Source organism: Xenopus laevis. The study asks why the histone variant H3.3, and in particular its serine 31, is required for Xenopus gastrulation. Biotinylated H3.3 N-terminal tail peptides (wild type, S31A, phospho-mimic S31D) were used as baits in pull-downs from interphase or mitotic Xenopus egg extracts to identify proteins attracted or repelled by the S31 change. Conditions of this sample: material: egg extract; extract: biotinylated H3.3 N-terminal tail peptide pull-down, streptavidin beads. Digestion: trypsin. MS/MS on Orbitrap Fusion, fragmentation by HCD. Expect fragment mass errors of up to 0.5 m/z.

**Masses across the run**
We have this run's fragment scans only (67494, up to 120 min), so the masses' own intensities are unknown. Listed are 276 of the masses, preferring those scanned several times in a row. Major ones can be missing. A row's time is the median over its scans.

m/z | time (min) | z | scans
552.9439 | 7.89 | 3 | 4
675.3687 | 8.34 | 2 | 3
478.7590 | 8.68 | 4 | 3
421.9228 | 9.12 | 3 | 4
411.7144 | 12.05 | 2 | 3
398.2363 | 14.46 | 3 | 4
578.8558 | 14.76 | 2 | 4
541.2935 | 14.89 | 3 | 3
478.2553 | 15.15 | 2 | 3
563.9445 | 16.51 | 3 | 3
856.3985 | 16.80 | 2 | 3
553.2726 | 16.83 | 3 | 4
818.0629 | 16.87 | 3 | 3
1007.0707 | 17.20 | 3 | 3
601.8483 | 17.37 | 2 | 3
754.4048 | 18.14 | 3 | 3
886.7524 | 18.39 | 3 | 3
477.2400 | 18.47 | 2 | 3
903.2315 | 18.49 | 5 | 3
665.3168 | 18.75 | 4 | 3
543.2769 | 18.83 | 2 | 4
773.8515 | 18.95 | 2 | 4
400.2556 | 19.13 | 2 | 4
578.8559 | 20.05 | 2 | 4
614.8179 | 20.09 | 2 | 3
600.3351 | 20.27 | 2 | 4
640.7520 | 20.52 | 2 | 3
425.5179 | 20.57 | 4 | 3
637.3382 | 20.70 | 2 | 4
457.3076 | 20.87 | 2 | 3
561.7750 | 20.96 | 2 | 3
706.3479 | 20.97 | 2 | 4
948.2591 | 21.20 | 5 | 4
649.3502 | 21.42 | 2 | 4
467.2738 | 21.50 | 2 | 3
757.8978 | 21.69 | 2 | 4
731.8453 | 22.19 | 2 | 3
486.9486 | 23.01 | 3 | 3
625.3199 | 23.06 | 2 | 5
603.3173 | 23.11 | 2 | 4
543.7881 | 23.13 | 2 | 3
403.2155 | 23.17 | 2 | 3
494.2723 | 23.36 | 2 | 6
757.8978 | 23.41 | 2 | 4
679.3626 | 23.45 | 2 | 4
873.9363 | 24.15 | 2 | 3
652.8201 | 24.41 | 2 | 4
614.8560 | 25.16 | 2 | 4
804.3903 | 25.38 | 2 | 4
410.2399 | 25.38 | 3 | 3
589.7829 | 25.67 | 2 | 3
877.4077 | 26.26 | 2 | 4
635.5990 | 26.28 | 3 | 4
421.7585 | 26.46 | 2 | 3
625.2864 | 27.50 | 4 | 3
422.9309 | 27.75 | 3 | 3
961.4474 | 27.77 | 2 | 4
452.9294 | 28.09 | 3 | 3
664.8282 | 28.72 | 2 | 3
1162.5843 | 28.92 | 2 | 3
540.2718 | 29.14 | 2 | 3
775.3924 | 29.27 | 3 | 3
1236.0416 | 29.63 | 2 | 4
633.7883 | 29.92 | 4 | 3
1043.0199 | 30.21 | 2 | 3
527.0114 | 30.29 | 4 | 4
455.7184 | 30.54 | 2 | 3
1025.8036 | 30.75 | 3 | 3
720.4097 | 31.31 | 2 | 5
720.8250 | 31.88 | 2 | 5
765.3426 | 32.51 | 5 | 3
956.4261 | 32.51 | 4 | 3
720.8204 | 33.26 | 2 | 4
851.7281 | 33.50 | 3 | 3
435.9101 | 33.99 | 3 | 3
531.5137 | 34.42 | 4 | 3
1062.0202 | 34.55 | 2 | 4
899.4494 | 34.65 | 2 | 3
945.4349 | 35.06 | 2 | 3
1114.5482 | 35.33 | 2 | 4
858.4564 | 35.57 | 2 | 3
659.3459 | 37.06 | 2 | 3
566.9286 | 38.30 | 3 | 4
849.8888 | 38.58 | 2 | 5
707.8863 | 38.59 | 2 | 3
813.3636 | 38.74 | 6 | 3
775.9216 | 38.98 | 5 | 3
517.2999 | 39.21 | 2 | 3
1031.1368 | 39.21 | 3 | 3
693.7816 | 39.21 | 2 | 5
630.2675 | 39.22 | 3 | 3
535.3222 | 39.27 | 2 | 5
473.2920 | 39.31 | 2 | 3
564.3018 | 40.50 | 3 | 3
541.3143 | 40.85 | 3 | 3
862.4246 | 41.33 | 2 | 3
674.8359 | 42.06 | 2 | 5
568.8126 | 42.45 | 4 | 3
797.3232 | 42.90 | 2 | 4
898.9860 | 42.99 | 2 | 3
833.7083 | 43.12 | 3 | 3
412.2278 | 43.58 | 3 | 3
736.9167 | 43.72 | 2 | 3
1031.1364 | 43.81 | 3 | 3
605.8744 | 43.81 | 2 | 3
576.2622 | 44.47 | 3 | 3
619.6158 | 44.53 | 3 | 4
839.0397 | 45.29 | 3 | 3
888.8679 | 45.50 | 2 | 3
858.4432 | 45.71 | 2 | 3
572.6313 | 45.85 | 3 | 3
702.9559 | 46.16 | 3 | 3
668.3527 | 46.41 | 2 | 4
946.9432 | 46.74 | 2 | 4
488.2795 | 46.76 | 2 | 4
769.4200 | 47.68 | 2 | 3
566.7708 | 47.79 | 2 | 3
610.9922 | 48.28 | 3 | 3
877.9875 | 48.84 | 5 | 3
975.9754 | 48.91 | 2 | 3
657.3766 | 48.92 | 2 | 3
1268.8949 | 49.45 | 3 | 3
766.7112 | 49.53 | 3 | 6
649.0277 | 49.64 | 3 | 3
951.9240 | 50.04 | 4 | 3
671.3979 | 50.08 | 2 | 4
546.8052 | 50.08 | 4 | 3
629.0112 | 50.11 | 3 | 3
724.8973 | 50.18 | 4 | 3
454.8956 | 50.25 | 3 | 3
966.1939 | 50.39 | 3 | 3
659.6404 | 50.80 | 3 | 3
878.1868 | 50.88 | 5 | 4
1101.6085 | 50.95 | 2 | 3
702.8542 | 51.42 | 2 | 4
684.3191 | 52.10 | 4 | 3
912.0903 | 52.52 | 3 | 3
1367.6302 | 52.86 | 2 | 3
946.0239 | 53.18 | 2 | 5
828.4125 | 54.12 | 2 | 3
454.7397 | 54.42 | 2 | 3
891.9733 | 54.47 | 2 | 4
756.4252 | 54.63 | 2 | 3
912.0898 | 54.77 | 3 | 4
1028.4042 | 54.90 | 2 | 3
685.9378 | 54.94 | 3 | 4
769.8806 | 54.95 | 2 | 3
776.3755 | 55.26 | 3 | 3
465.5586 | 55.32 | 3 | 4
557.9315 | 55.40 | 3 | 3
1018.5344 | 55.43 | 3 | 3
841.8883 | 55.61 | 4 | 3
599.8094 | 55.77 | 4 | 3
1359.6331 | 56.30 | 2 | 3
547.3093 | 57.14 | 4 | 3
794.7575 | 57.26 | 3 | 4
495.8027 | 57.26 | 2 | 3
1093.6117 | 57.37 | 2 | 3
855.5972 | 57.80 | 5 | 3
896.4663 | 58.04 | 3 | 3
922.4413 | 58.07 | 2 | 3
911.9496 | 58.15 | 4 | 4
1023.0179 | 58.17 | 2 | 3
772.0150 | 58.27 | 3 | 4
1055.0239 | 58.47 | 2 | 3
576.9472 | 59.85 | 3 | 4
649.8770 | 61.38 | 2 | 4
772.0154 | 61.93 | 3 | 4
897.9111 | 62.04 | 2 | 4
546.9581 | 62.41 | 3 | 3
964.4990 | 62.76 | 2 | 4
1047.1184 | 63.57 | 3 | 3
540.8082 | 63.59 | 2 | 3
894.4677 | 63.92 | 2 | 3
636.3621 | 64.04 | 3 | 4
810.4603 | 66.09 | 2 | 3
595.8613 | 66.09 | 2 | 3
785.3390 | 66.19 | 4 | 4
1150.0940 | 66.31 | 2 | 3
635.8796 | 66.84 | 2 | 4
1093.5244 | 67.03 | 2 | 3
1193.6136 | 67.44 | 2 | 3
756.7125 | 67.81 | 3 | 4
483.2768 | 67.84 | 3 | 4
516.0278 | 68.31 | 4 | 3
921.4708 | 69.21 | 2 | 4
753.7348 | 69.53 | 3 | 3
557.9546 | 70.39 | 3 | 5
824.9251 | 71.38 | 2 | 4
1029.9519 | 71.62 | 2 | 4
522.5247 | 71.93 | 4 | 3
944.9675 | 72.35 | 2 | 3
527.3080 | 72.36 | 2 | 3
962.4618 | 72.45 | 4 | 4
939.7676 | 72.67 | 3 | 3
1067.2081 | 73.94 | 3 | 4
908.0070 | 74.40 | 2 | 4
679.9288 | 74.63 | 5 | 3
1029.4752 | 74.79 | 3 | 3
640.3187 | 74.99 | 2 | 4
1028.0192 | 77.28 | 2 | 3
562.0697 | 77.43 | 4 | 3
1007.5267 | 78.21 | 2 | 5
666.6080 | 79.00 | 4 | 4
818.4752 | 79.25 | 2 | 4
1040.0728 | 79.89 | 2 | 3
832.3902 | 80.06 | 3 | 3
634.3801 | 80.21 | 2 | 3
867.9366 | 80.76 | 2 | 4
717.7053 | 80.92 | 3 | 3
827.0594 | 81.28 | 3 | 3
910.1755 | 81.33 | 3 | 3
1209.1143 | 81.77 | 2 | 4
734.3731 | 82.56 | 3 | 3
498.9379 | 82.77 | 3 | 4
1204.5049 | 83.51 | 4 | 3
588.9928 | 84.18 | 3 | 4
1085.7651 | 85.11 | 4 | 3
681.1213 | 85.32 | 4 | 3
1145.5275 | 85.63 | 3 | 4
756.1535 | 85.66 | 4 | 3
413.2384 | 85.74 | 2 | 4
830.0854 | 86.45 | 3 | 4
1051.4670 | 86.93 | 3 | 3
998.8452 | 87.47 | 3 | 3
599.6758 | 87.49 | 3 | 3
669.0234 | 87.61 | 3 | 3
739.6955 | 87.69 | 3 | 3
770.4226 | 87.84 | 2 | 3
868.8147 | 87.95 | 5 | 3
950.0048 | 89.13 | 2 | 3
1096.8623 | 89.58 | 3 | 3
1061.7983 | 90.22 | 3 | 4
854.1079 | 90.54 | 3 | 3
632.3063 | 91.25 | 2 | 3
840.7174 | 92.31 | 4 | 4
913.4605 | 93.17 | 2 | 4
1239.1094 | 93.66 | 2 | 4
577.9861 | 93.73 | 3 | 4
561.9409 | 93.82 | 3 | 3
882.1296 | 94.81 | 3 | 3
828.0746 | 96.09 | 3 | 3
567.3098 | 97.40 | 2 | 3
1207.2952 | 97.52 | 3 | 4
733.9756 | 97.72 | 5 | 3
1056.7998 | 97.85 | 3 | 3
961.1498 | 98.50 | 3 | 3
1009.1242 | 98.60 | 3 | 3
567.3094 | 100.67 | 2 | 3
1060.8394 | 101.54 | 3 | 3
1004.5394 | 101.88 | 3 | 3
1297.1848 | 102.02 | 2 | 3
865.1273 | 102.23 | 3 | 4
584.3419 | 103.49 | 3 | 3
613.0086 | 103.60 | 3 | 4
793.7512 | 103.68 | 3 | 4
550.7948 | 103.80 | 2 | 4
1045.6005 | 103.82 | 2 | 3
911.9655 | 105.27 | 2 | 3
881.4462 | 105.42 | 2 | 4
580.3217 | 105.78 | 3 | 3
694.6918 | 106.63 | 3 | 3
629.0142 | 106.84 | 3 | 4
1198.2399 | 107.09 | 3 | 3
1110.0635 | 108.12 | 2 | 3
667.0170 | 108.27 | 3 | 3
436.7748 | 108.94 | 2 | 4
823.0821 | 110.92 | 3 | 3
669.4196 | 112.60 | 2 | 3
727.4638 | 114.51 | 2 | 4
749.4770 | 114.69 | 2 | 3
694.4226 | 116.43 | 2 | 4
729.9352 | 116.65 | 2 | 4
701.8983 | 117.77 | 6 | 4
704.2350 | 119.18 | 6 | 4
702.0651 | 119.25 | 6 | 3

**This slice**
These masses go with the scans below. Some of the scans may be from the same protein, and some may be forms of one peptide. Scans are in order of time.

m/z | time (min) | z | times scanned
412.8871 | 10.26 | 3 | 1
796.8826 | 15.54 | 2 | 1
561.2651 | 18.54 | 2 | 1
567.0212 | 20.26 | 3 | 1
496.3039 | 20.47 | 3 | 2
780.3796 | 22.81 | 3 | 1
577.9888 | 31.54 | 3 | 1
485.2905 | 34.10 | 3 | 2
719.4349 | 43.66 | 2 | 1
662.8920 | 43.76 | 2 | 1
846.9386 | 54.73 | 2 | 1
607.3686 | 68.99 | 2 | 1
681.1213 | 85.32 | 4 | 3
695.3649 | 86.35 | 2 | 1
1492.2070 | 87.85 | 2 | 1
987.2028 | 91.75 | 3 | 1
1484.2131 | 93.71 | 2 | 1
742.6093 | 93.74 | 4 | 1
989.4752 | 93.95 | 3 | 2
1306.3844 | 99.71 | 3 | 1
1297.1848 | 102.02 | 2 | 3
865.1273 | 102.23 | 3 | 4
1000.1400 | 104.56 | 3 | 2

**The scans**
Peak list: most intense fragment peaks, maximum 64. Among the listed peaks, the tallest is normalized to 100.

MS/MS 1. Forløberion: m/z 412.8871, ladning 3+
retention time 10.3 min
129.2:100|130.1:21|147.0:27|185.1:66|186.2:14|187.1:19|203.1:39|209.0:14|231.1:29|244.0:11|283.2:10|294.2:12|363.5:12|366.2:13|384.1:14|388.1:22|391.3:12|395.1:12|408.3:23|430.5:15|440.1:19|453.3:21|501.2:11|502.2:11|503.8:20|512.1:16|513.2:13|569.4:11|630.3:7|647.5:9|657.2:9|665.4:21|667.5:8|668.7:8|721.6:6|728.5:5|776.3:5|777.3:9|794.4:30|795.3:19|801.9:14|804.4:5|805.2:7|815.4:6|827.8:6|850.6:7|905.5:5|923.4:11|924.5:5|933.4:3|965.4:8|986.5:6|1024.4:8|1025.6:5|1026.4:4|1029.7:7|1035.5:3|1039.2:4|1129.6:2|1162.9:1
First choice: VITEEEKNFK
Assignment confidence: 0.99
Alternative assignments: none close
Identified fragments:
129.2,y1-18
147.0,y1
185.1,a2
294.2,y2
391.3,y3-17
408.3,y3
453.3,y7-18(2+)
503.8,y8-18(2+)
569.4,y9(2+)
665.4,y5
776.3,y6-18
794.4,y6
795.3,y6 iso1
905.5,y7-18
923.4,y7
924.5,y7 iso1
1024.4,y8
1025.6,y8 iso1

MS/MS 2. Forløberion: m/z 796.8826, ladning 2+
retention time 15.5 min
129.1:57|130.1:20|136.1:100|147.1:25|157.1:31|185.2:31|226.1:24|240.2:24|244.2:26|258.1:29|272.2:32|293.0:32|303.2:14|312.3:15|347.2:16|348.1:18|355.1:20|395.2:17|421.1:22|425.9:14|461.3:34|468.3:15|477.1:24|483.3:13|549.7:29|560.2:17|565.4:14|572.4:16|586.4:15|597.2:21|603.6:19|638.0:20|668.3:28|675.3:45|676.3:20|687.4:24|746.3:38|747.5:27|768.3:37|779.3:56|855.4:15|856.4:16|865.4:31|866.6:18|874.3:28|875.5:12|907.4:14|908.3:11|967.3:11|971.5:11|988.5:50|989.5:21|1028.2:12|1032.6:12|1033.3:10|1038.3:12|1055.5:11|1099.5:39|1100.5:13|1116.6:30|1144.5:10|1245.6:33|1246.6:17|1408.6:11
First choice: ALYEQNQADVNEAK
Assignment confidence: 0.99
Alternative assignments: none close
Identified fragments:
129.1,y1-18
136.1,immonium Y
147.1,y1
157.1,a2
185.2,b2
347.2,y3
348.1,b3
461.3,y4
477.1,b4
560.2,y5
675.3,y6
676.3,y6 iso1
746.3,y7
856.4,y8-18
874.3,y8
875.5,y8 iso1
988.5,y9
989.5,y9 iso1
1033.3,b9
1099.5,y10-17
1100.5,y10-17 iso1
1116.6,y10
1245.6,y11
1246.6,b11
1408.6,y12

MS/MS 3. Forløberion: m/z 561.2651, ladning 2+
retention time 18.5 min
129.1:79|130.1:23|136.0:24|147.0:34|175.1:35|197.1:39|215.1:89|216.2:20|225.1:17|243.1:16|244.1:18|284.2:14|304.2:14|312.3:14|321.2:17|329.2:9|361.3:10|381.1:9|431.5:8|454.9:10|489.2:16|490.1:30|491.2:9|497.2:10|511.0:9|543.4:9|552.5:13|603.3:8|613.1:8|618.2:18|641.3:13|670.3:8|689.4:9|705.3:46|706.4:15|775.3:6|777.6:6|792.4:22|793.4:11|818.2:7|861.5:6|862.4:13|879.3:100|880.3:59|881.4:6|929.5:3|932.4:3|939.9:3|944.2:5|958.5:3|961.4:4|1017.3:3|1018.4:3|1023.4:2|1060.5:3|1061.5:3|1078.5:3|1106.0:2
First choice: EISSSQWER
Assignment confidence: 0.99
Alternative assignments: none close
Identified fragments:
175.1,y1
215.1,a2
225.1,b2-18
243.1,b2
304.2,y2
490.1,y3
491.2,y3 iso1
497.2,y8(2+)
552.5,precursor-18(2+)
618.2,y4
705.3,y5
706.4,y5 iso1
775.3,y6-17
792.4,y6
793.4,y6 iso1
818.2,b7
861.5,y7-18
862.4,y7-17
879.3,y7
880.3,y7 iso1
929.5,b8-18

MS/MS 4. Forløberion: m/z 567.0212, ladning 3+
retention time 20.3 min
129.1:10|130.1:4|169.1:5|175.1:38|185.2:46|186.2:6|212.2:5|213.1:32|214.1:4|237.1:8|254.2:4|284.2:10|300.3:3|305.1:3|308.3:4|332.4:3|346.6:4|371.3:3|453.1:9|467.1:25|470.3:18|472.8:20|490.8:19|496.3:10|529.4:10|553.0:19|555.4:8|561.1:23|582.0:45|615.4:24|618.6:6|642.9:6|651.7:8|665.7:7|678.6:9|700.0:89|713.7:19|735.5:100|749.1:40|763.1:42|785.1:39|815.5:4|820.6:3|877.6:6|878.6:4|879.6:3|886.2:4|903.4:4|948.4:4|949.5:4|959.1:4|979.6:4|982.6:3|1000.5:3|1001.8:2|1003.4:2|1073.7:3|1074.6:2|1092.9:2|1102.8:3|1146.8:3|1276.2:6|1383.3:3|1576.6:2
First choice: LVAPRPVSGPVRPVVR
Assignment confidence: 0.99
Alternative assignments: none close
Identified fragments:
175.1,y1
185.2,a2
213.1,b2
284.2,b3
453.1,y4-17
467.1,y13-17(3+) or y13-18(3+)
470.3,y4
472.8,y13(3+)
496.3,y14(3+)
529.4,y15(3+)
561.1,precursor-18(3+)
582.0,y11(2+)
615.4,b12(2+)
713.7,b14(2+)
763.1,b15(2+)
820.6,b8
877.6,b9
878.6,b9 iso1
949.5,y9-17
1073.7,b11
1074.6,b11 iso1

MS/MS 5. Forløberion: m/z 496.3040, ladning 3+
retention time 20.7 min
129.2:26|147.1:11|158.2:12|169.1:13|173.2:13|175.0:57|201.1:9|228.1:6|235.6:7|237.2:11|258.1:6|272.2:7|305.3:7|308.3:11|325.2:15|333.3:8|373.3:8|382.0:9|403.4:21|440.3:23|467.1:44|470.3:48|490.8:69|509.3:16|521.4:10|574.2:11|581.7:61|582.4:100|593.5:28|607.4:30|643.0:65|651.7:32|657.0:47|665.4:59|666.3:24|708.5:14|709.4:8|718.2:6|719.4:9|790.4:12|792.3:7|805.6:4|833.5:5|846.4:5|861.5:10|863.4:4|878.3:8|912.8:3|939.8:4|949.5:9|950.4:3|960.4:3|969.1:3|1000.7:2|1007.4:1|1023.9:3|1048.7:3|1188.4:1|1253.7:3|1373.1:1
Against scan 4, this peptide measures about 212.15 Da lighter. Shared peaks include scan 4's y1, y4 and y11(2+). Shifted by that mass, divided by the ion's charge: scan 4's b9 to 665.4 (b7 here), b11 to 861.5 (b9 here), b12(2+) to 509.3 (b10(2+) here), b14(2+) to 607.4 (b12(2+) here), b15(2+) to 657.0 (b13(2+) here).
First choice: APRPVSGPVRPVVR
Assignment confidence: 0.99
Alternative assignments: none close
Identified fragments:
158.2,y1-17
169.1,b2
175.0,y1
235.6,y4(2+)
308.3,b3-17
325.2,b3
333.3,b7(2+)
373.3,y3
382.0,b8(2+)
440.3,y8(2+)
470.3,y4
509.3,b10(2+)
521.4,b5
581.7,y11(2+)
607.4,b12(2+)
657.0,b13(2+)
665.4,b7
666.3,b7 iso1
708.5,y13(2+) or y6-17
805.6,y7-17
861.5,b9
1048.7,y10-17

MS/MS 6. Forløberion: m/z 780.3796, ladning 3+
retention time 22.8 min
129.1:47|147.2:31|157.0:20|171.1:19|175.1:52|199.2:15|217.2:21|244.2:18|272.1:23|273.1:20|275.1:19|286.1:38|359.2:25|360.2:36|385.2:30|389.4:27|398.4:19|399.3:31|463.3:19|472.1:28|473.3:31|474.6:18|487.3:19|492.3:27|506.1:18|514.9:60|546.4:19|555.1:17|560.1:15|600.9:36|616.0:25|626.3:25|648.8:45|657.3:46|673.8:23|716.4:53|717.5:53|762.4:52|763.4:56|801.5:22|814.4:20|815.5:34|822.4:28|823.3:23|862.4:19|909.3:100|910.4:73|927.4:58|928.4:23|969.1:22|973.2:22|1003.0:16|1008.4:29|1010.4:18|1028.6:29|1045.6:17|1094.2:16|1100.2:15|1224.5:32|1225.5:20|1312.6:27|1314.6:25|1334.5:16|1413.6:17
First choice: REVTSGPSLTSDTVSTEETSQK
Assignment confidence: 0.98
Alternative assignments: none close
Identified fragments:
129.1,a1
147.2,y1
275.1,y2
286.1,b2
385.2,b3
463.3,y4
514.9,b10(2+)
616.0,b12(2+)
657.3,b13-18(2+)
763.4,y14(2+)
814.4,b8
822.4,y7
909.3,y8
910.4,y8 iso1
927.4,b9 or y18(2+)
969.1,y19-18(2+)
1008.4,y9
1010.4,b10-18
1028.6,b10
1224.5,y11
1225.5,y11 iso1
1314.6,b13-17
1413.6,b14-17

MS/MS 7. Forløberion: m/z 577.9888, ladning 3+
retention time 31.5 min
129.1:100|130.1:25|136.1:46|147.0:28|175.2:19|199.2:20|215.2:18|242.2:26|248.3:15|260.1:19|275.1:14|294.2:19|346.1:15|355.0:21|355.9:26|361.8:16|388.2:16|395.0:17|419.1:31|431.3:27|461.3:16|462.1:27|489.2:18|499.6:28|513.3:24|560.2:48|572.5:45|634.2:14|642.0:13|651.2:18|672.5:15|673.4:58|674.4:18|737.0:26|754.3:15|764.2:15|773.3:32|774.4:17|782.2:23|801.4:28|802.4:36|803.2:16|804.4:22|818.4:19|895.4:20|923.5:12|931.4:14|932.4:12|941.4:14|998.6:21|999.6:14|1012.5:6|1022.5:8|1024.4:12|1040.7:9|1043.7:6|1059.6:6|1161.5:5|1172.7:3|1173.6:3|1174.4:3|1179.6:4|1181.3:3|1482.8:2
First choice: KGDSTAEELKLATQLK
Assignment confidence: 0.99
Alternative assignments: none close
Identified fragments:
129.1,y1-18
147.0,y1
242.2,y2-18
260.1,y2
388.2,y3
489.2,b5 or y4
513.3,y9-18(2+)
560.2,b6 or y5
673.4,y6
674.4,y6 iso1
737.0,b14(2+)
801.4,y7
802.4,y15(2+)
818.4,b8
931.4,b9
1043.7,y9
1059.6,b10

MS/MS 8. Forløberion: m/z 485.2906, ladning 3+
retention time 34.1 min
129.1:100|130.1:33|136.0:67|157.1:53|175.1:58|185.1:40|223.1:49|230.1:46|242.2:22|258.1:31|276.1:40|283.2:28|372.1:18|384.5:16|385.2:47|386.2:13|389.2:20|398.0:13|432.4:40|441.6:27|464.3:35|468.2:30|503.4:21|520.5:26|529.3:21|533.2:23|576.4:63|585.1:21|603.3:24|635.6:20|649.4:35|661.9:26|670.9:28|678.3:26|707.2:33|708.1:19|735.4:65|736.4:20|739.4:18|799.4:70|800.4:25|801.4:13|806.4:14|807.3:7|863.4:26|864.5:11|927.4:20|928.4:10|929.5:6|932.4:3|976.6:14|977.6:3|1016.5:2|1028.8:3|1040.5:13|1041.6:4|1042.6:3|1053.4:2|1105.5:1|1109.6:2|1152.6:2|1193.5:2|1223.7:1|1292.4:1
First choice: LATQLKGPIM[Oxidation]PIR
Assignment confidence: 0.99
Alternative assignments: none close
Identified fragments:
157.1,a2 or y1-18
175.1,y1
185.1,b2
258.1,a3
372.1,y6(2+)
385.2,y3
386.2,y3 iso1
464.3,y8(2+)
585.1,y10(2+)
635.6,y11(2+)
661.9,y12-18(2+)
670.9,y12(2+)
799.4,y7
800.4,y7 iso1
927.4,y8
928.4,y8 iso1
1040.5,y9
1041.6,y9 iso1

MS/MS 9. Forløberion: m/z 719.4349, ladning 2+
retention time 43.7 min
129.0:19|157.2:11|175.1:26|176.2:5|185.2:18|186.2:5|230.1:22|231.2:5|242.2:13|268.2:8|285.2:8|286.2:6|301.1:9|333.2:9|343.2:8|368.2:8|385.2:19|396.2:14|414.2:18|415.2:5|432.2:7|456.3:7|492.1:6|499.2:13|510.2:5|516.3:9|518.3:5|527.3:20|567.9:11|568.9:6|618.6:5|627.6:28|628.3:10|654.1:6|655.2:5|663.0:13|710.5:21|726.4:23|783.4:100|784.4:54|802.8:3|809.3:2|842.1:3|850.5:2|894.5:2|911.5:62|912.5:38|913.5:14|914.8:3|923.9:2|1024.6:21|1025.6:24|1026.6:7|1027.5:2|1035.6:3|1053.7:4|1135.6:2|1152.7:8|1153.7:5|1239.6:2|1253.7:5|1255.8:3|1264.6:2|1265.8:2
Relative to scan 8, the neutral mass is about 15.99 Da lighter. Recurring here: scan 8's b2, y1 and y3. Shifted by that mass, divided by the ion's charge: that scan's y7 to 783.4, y8 to 911.5, y8(2+) to 456.3, y9 to 1024.6, y11(2+) to 627.6.
First choice: LATQLKGPIMPIR
Assignment confidence: 0.99
Alternative assignments: none close
Identified fragments:
157.2,a2 or y1-18
175.1,y1
185.2,b2
268.2,b3-18
368.2,y3-17
385.2,y3
396.2,b4-18
414.2,b4
415.2,b4 iso1
456.3,y8(2+)
499.2,y4-17 or a5
510.2,b5-17
516.3,y4
527.3,b5
627.6,y11(2+)
663.0,y12(2+)
710.5,precursor-18(2+)
726.4,y6
783.4,y7
784.4,y7 iso1
911.5,y8
912.5,y8 iso1
1024.6,y9
1025.6,a10
1035.6,b10-18
1053.7,b10
1135.6,y10-17
1152.7,y10
1153.7,y10 iso1
1253.7,y11

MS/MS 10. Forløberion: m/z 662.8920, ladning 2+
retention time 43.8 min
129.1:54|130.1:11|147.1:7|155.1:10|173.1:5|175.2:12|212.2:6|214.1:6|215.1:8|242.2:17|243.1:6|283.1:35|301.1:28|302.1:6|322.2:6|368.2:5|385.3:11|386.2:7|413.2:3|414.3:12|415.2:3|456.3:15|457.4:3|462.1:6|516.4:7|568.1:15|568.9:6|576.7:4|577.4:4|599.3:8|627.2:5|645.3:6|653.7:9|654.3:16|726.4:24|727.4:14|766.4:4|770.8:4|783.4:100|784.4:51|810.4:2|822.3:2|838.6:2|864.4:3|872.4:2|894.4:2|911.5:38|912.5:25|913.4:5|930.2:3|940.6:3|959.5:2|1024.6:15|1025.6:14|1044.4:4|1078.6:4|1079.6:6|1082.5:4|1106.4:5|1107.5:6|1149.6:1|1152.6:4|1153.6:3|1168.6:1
Relative to scan 9, the neutral mass is about 113.09 Da lighter. The peaks in common include that scan's y3, y4, y6, y7, y8, y8(2+), y9 and y10. Moved by the same mass: that scan's b4 to 301.1 (b3 here), b5 to 414.3 (b4 here), b10 to 940.6 (b9 here).
First choice: ATQLKGPIMPIR
Assignment confidence: 0.99
Alternative assignments: none close
Identified fragments:
155.1,b2-18
173.1,b2
175.2,y1
283.1,b3-18
301.1,b3
368.2,y3-17
385.3,y3
414.3,b4
415.2,b4 iso1
456.3,y8(2+)
516.4,y4
599.3,b6
653.7,precursor-18(2+)
726.4,y6
727.4,y6 iso1
766.4,y7-17
783.4,y7
784.4,y7 iso1
894.4,y8-17
911.5,y8
912.5,y8 iso1
940.6,b9
1024.6,y9
1152.6,y10

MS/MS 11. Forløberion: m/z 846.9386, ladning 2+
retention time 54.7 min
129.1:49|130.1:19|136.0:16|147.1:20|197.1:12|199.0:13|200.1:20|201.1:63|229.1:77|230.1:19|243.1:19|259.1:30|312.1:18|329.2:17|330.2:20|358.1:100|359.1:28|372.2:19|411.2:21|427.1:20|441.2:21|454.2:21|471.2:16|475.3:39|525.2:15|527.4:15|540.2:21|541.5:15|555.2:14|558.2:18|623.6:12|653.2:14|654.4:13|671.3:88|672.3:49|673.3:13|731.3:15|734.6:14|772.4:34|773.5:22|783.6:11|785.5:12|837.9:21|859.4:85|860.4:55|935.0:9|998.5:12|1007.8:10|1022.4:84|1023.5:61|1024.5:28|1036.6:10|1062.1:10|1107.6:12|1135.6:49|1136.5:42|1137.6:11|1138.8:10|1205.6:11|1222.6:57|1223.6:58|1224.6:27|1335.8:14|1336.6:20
First choice: VEELSLYSTPVQEAK
Assignment confidence: 0.99
Alternative assignments: none close
Identified fragments:
129.1,y1-18
136.0,immonium Y
147.1,y1
200.1,y2-18
201.1,a2
229.1,b2
329.2,y3-18
330.2,a3 or y3-17
358.1,b3
359.1,b3 iso1
471.2,b4
475.3,y4
540.2,b5-18
558.2,b5
653.2,b6-18 or y6-18
671.3,y6 or b6
772.4,y7
773.5,y7 iso1
837.9,precursor-18(2+)
859.4,y8
860.4,y8 iso1
1022.4,y9 or b9
1135.6,y10
1136.5,y10 iso1
1205.6,y11-17
1222.6,y11
1335.8,y12

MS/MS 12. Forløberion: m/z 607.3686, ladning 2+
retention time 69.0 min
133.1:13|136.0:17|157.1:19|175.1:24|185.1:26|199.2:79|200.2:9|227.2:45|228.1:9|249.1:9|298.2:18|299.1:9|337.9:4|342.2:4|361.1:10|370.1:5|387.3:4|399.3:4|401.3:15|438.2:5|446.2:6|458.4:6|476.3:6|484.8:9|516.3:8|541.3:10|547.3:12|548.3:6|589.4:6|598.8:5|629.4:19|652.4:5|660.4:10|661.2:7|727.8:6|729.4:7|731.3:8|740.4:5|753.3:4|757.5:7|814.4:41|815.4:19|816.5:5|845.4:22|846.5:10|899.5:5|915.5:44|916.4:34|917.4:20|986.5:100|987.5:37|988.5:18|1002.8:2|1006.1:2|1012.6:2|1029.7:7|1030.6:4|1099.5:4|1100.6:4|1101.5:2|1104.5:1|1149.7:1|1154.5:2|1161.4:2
First choice: ALLANALTSALR
Assignment confidence: 0.95
Alternative assignments: none close
Identified fragments:
157.1,a2 or y1-18
175.1,y1
185.1,b2
298.2,b3
342.2,y3-17
446.2,y4
547.3,y5
660.4,y6
731.3,y7
740.4,a8
845.4,y8
846.5,y8 iso1
899.5,y9-17
916.4,y9
917.4,y9 iso1
1029.7,y10
1030.6,y10 iso1

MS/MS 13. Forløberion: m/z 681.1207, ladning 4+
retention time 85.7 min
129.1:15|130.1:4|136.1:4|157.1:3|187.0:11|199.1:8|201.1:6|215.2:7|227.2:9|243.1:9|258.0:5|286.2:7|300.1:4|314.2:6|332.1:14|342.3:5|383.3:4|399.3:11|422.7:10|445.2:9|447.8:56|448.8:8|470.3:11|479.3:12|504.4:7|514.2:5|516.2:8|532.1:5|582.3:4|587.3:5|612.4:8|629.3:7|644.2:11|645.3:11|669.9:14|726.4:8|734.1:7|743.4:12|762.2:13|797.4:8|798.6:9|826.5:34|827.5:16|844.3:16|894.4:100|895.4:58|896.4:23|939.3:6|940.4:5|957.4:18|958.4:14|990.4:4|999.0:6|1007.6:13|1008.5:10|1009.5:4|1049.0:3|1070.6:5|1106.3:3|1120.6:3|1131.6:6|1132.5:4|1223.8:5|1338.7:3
First choice: KEGNASGVTLLEALDCIIPPQRPTAK
Assignment confidence: 0.99
Alternative assignments: none close
Identified fragments:
129.1,y1-18
201.1,y2-17
215.2,b4(2+)
258.0,b2
399.3,y7(2+)
422.7,b9(2+)
447.8,y8(2+)
479.3,b10(2+)
504.4,y9(2+)
587.3,b6
612.4,y11(2+)
644.2,b7
669.9,y12(2+)
726.4,y13(2+)
743.4,b8
762.2,y14(2+)
797.4,y7
826.5,y15(2+)
844.3,b9
894.4,y8
895.4,y8 iso1
957.4,b10
958.4,b10 iso1
1007.6,y9
1008.5,y9 iso1
1070.6,b11
1120.6,y10
1338.7,y12

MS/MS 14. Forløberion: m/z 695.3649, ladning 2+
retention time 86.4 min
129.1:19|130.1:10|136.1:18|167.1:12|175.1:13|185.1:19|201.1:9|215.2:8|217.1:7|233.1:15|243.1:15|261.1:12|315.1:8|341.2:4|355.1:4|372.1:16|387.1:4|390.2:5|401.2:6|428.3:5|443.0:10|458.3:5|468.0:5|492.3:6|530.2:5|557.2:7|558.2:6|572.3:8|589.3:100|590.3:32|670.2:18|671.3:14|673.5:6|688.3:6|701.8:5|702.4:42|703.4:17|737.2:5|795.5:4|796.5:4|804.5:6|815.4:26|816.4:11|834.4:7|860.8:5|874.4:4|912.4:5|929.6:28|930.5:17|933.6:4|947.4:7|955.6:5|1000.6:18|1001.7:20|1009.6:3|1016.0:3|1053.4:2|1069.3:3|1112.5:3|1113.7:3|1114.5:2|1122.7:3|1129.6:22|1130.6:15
First choice: EMEANLLPGFLR
Assignment confidence: 0.99
Alternative assignments: none close
Identified fragments:
175.1,y1
233.1,a2
243.1,b2-18
261.1,b2
372.1,b3-18
390.2,b3
443.0,b4-18
492.3,y4
557.2,b5-18
572.3,y5-17
589.3,y5
590.3,y5 iso1
670.2,b6-18
688.3,b6
702.4,y6
703.4,y6 iso1
815.4,y7
816.4,y7 iso1
912.4,y8-17
929.6,y8
930.5,y8 iso1
1000.6,y9
1112.5,y10-17
1129.6,y10
1130.6,y10 iso1

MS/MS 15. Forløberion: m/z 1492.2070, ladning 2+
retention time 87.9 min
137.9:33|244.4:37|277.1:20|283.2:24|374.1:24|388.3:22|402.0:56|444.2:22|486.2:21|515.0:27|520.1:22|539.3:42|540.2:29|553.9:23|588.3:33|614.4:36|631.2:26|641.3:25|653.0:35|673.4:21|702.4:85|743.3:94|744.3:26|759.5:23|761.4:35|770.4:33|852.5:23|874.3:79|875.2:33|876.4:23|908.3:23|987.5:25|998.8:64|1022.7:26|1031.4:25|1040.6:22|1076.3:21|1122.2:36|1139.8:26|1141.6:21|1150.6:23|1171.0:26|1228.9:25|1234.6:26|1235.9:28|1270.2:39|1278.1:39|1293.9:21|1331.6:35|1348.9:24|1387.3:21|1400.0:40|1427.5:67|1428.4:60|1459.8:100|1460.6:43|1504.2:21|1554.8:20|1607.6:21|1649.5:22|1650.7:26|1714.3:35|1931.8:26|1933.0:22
First choice: SGDAAIVEMIPGKPM[Oxidation]CVESFSDYPPLGR isolated at M+1
Assignment confidence: 0.90
Alternative assignments: none close
Identified fragments:
374.1,a5
402.0,b5
515.0,b6
539.3,y5
614.4,b7
702.4,y6
743.3,b8
744.3,b8 iso1
874.3,b9
875.2,b9 iso1
987.5,b10
998.8,y18(2+)
1141.6,b12
1234.6,y22(2+)
1931.8,b19
1933.0,b19 iso1

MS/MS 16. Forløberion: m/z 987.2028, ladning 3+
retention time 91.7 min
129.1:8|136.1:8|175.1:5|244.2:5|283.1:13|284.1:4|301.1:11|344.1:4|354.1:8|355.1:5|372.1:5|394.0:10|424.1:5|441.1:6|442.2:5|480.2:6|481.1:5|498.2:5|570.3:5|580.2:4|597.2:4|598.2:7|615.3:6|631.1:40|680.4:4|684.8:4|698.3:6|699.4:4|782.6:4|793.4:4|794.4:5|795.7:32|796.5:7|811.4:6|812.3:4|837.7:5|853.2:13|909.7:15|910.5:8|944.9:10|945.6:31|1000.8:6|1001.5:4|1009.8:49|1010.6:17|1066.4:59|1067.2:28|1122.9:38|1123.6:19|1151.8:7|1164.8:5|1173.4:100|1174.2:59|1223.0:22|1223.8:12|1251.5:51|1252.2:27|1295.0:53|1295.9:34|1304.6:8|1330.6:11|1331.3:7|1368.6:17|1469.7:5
First choice: EGNASGVTLLEALDCIIPPQRPTAKPLR
Assignment confidence: 0.99
Alternative assignments: none close
Identified fragments:
175.1,y1
283.1,b3-18
301.1,b3
344.1,a4
354.1,b4-18
372.1,b4
441.1,b5-18
498.2,b6-18
597.2,b7-18
598.2,b7-17
615.3,b7
631.1,y11(2+)
698.3,b8-18
795.7,y14(2+)
811.4,b9-18
853.2,y15(2+)
909.7,y16(2+)
1009.8,y18(2+)
1066.4,y19(2+)
1122.9,y20(2+)
1173.4,y21(2+)
1223.0,y22(2+)
1251.5,y23(2+)
1295.0,y24(2+)
1330.6,y25(2+)

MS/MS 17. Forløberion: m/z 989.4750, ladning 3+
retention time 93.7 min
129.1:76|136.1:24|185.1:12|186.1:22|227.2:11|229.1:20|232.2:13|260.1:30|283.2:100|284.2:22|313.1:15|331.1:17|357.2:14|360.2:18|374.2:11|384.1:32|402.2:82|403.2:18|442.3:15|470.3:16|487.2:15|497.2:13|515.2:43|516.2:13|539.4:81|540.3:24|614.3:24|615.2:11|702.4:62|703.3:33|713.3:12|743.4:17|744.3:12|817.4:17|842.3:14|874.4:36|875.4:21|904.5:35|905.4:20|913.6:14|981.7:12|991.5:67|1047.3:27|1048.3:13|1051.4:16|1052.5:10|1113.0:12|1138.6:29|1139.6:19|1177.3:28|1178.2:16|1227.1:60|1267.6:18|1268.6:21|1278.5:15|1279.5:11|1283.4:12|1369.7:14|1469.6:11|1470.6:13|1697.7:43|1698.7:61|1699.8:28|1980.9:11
First choice: SGDAAIVEMIPGKPMCVESFSDYPPLGR
Assignment confidence: 0.99
Alternative assignments: none close
Identified fragments:
136.1,immonium Y
232.2,y2
260.1,b3
313.1,b4-18
331.1,b4
374.2,a5
384.1,b5-18
402.2,b5
403.2,b5 iso1
442.3,y4
487.2,a6
497.2,b6-18
515.2,b6
516.2,b6 iso1
539.4,y5
540.3,y5 iso1
614.3,b7
615.2,b7 iso1
702.4,y6
703.3,y6 iso1
743.4,b8
817.4,y7
874.4,b9
875.4,b9 iso1
904.5,y8
905.4,y8 iso1
913.6,y16(2+)
981.7,y18-18(2+)
1047.3,y19(2+)
1051.4,y9
1052.5,y9 iso1
1113.0,y20(2+)
1138.6,y10
1139.6,y10 iso1
1177.3,y21(2+)
1267.6,y11
1283.4,y23(2+)
1469.6,y13
1697.7,y15

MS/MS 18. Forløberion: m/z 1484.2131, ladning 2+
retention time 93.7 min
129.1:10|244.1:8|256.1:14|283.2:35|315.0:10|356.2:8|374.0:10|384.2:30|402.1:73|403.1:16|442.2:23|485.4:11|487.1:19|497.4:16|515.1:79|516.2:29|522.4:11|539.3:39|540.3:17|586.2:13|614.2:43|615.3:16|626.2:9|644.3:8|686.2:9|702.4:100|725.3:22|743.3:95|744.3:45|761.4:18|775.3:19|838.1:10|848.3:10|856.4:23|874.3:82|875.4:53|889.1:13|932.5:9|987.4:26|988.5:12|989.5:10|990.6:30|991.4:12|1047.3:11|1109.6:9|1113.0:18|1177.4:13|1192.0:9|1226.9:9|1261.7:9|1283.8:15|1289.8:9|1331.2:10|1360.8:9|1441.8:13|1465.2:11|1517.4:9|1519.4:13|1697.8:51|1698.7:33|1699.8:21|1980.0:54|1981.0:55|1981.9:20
First choice: SGDAAIVEMIPGKPMCVESFSDYPPLGR isolated at M+1
Assignment confidence: 0.90
Alternative assignments: none close
Identified fragments:
384.2,b5-18
402.1,b5
403.1,b5 iso1
442.2,y4
487.1,a6
515.1,b6
516.2,b6 iso1
539.3,y5
540.3,y5 iso1
586.2,a7
614.2,b7
615.3,b7 iso1
702.4,y6
725.3,b8-18
743.3,b8
744.3,b8 iso1
856.4,b9-18
874.3,b9
875.4,b9 iso1
987.4,b10
988.5,b10 iso1
990.6,y18(2+)
1113.0,y20(2+)
1697.8,y15
1698.7,y15 iso1
1699.8,b17
1980.0,y18
1981.0,y18 iso1

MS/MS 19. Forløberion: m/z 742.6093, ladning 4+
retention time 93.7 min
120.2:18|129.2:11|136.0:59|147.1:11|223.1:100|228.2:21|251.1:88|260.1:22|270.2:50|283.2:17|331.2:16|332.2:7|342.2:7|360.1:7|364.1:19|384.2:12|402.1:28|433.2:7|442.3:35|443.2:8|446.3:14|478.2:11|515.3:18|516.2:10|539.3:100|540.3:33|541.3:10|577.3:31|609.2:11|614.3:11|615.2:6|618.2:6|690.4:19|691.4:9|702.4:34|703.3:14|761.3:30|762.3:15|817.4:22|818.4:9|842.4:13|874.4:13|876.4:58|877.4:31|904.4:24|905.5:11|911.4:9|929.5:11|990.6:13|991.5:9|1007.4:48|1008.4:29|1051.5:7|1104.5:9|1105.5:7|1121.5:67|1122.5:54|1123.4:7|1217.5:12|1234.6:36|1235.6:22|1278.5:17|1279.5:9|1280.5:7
First choice: SGDAAIVEMIPGKPMCVESFSDYPPLGR isolated at M+1
Assignment confidence: 0.99
Alternative assignments: none close
Identified fragments:
136.0,immonium Y
260.1,b3
270.2,y5(2+)
331.2,b4
384.2,b5-18
402.1,b5
442.3,y4
443.2,y4 iso1
515.3,b6
539.3,y5
540.3,y5 iso1
614.3,b7
702.4,y6
703.3,y6 iso1
817.4,y7
818.4,y7 iso1
874.4,b9
904.4,y8
905.5,y8 iso1
990.6,y18(2+)
1051.5,y9
1121.5,y10-17
1122.5,y10-17 iso1

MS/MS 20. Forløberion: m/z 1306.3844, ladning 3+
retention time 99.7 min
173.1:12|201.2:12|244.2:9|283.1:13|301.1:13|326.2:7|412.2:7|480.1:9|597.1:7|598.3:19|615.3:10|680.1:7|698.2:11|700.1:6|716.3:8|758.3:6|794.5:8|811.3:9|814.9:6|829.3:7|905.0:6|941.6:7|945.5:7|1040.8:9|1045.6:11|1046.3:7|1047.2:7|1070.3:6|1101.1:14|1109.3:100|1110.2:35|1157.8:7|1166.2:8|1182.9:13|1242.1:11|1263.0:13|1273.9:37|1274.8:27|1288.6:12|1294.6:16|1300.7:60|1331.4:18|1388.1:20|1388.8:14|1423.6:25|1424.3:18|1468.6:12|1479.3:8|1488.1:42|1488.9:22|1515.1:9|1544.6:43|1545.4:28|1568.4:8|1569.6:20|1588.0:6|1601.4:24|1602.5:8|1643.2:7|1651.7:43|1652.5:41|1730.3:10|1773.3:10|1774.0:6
First choice: EGNASGVTLLEALDCIIPPQRPTAKPLRLPLQDVYK isolated at M+1
Assignment confidence: 0.80
Alternative assignments: something else (0.20)
Identified fragments:
283.1,b3-18
301.1,b3
598.3,b7-17
615.3,b7
716.3,b8
811.3,b9-18
829.3,b9
1109.3,y19(2+)
1166.2,y20(2+)
1273.9,y22(2+)
1288.6,b25(2+)
1331.4,y23(2+)
1388.1,y24(2+)
1423.6,y25(2+)
1488.1,y26(2+)
1544.6,y27(2+)
1601.4,y28(2+)
1651.7,y29(2+)
1773.3,y32(2+)

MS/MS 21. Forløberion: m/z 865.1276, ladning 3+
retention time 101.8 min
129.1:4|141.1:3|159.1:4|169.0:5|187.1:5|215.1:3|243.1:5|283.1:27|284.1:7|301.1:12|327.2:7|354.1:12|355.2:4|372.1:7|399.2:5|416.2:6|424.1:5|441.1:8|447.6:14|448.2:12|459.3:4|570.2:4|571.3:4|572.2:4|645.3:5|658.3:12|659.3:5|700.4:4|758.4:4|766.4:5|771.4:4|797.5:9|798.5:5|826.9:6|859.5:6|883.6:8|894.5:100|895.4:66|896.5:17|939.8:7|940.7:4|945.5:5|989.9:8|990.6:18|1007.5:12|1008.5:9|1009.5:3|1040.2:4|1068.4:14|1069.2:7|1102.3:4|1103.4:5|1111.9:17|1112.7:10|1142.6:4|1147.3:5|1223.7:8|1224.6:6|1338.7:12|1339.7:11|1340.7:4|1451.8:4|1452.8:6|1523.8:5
Against scan 13, the neutral mass is about 128.09 Da lighter. The peaks in common include that scan's y7, y8, y8(2+), y9 and y12. Shifted by that mass: scan 13's b6 to 459.3 (b5 here).
First choice: EGNASGVTLLEALDCIIPPQRPTAK
Assignment confidence: 0.99
Alternative assignments: none close
Identified fragments:
129.1,y1-18
159.1,a2
169.0,b2-18
187.1,b2
283.1,b3-18
301.1,b3
354.1,b4-18
372.1,b4
416.2,y4
441.1,b5-18
448.2,y8(2+)
459.3,b5
700.4,y6
797.5,y7
798.5,y7 iso1
894.5,y8
895.4,y8 iso1
939.8,y17(2+)
989.9,y18(2+)
1007.5,y9
1008.5,y9 iso1
1068.4,y20(2+)
1111.9,y21(2+)
1142.6,b12
1147.3,y22(2+)
1223.7,y11
1224.6,y11 iso1
1338.7,y12
1339.7,y12 iso1
1451.8,y13

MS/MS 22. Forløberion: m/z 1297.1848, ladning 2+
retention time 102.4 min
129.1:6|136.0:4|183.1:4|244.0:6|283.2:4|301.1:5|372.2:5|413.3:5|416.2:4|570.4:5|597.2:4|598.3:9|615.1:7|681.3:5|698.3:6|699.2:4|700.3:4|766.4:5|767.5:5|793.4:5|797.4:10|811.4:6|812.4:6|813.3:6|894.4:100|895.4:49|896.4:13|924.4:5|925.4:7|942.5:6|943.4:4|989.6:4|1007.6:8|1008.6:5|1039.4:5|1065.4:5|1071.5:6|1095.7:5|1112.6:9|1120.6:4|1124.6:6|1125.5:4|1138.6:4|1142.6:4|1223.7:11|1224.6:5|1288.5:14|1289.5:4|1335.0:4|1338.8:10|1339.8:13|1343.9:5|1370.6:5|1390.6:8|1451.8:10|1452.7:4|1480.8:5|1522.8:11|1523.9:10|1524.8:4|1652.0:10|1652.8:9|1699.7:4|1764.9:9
Same neutral mass as scan 21, at another charge. The peaks in common include that scan's b12, y4, y7, y8, y9, y11, y12 and y13.
First choice: EGNASGVTLLEALDCIIPPQRPTAK
Assignment confidence: 0.99
Alternative assignments: none close
Identified fragments:
129.1,y1-18
283.2,b3-18
372.2,b4
416.2,y4
597.2,b7-18
598.3,b7-17
615.1,b7
698.3,b8-18
797.4,y7
811.4,b9-18
894.4,y8
895.4,y8 iso1
924.4,b10-18
925.4,b10-17
942.5,b10
943.4,b10 iso1
989.6,y9-18
1007.6,y9
1008.6,y9 iso1
1071.5,b11
1120.6,y10
1124.6,b12-18
1142.6,b12
1223.7,y11
1224.6,y11 iso1
1338.8,y12
1370.6,b14
1451.8,y13
1452.7,y13 iso1
1522.8,y14
1523.9,y14 iso1
1652.0,y15
1652.8,y15 iso1
1699.7,b17
1764.9,y16

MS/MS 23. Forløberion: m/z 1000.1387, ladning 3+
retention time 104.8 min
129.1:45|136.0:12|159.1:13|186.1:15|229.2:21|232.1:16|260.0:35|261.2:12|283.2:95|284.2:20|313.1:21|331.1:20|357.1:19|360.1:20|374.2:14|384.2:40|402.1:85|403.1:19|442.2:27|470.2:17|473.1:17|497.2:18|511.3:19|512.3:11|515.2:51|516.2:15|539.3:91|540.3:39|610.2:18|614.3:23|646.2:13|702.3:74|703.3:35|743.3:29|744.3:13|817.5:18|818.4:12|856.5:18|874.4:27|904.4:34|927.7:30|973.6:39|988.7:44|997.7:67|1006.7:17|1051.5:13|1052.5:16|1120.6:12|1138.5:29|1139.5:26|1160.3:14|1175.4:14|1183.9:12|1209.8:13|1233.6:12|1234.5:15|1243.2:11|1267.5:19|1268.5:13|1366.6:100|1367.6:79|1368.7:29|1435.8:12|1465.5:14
Relative to scan 17, this peptide measures about 31.99 Da heavier. Recurring here: scan 17's y4, y5, y6, y7, y8, y9, y10 and y11.
First choice: SGDAAIVEM[Oxidation]IPGKPM[Oxidation]CVESFSDYPPLGR
Assignment confidence: 0.50
Alternative assignments: SGDAAIVEMIP[Oxidation]GKPM[Oxidation]CVESFSDYPPLGR (0.45)
Identified fragments, assuming the first:
136.0,immonium Y
232.1,y2
260.0,b3
313.1,b4-18
331.1,b4
402.1,b5
403.1,b5 iso1
442.2,y4
497.2,b6-18
515.2,b6
516.2,b6 iso1
539.3,y5
540.3,y5 iso1
614.3,b7
702.3,y6
703.3,y6 iso1
743.3,b8
744.3,b8 iso1
817.5,y7
818.4,y7 iso1
904.4,y8
1051.5,y9
1138.5,y10
1233.6,y22-18(2+)
1267.5,y11
1268.5,y11 iso1
1366.6,y12
1367.6,y12 iso1

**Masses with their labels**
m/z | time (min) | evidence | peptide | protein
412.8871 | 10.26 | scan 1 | VITEEEKNFK | rpl13.S
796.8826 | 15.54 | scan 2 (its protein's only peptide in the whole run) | ALYEQNQADVNEAK | gins1 (rests on one peptide)
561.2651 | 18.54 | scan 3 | EISSSQWER | orc5.L
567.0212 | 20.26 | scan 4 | LVAPRPVSGPVRPVVR | rpl13.S
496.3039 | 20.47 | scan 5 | APRPVSGPVRPVVR | rpl13.S
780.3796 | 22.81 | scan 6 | REVTSGPSLTSDTVSTEETSQK | apoo.L
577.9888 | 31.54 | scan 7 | KGDSTAEELKLATQLK | rpl13.S
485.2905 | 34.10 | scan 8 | LATQLKGPIM[Oxidation]PIR | rpl13.S
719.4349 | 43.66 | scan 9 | LATQLKGPIMPIR | rpl13.S
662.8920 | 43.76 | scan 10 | ATQLKGPIMPIR | rpl13.S
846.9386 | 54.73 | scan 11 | VEELSLYSTPVQEAK | apoo.L
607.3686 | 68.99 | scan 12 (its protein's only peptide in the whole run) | ALLANALTSALR | tmem33.S (rests on one peptide)
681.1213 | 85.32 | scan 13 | KEGNASGVTLLEALDCIIPPQRPTAK | eef1ao
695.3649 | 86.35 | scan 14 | EMEANLLPGFLR | orc5.L
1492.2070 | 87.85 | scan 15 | SGDAAIVEMIPGKPM[Oxidation]CVESFSDYPPLGR isolated at M+1 | eef1ao
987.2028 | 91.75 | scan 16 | EGNASGVTLLEALDCIIPPQRPTAKPLR | eef1ao
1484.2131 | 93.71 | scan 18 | SGDAAIVEMIPGKPMCVESFSDYPPLGR isolated at M+1 | eef1ao
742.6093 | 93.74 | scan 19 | SGDAAIVEMIPGKPMCVESFSDYPPLGR isolated at M+1 | eef1ao
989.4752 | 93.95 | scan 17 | SGDAAIVEMIPGKPMCVESFSDYPPLGR | eef1ao
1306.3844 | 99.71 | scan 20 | EGNASGVTLLEALDCIIPPQRPTAKPLRLPLQDVYK isolated at M+1 (uncertain) | eef1ao, if the peptide is right
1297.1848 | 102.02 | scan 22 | EGNASGVTLLEALDCIIPPQRPTAK | eef1ao
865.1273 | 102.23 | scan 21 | EGNASGVTLLEALDCIIPPQRPTAK | eef1ao
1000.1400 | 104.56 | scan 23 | SGDAAIVEM[Oxidation]IPGKPM[Oxidation]CVESFSDYPPLGR (site uncertain) | eef1ao

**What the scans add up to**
- Scans 1, 4, 5, 7, 8, 9 and 10: 6 peptides of 60S ribosomal protein L13 (rpl13.S, Q6DJN5). These scans cover residues 45-60, 136-158 and 168-177 of its 211 residues.
- Scans 3 and 14: 2 peptides of Origin recognition complex subunit 5 (orc5.L, Q4V867). These scans cover residues 145-156 and 285-293 of its 448 residues.
- Scans 6 and 11: 2 peptides of MICOS complex subunit (apoo.L, Q6NUG2). These scans cover residues 37-51 and 196-217 of its 225 residues.
- Scans 13, 15, 16, 17, 18, 19, 21, 22 and 23: 4 peptides of Elongation factor 1-alpha, oocyte form (eef1ao, P17507). These scans cover residues 219-247 and 396-423 of its 461 residues. Scan 20 may belong here too.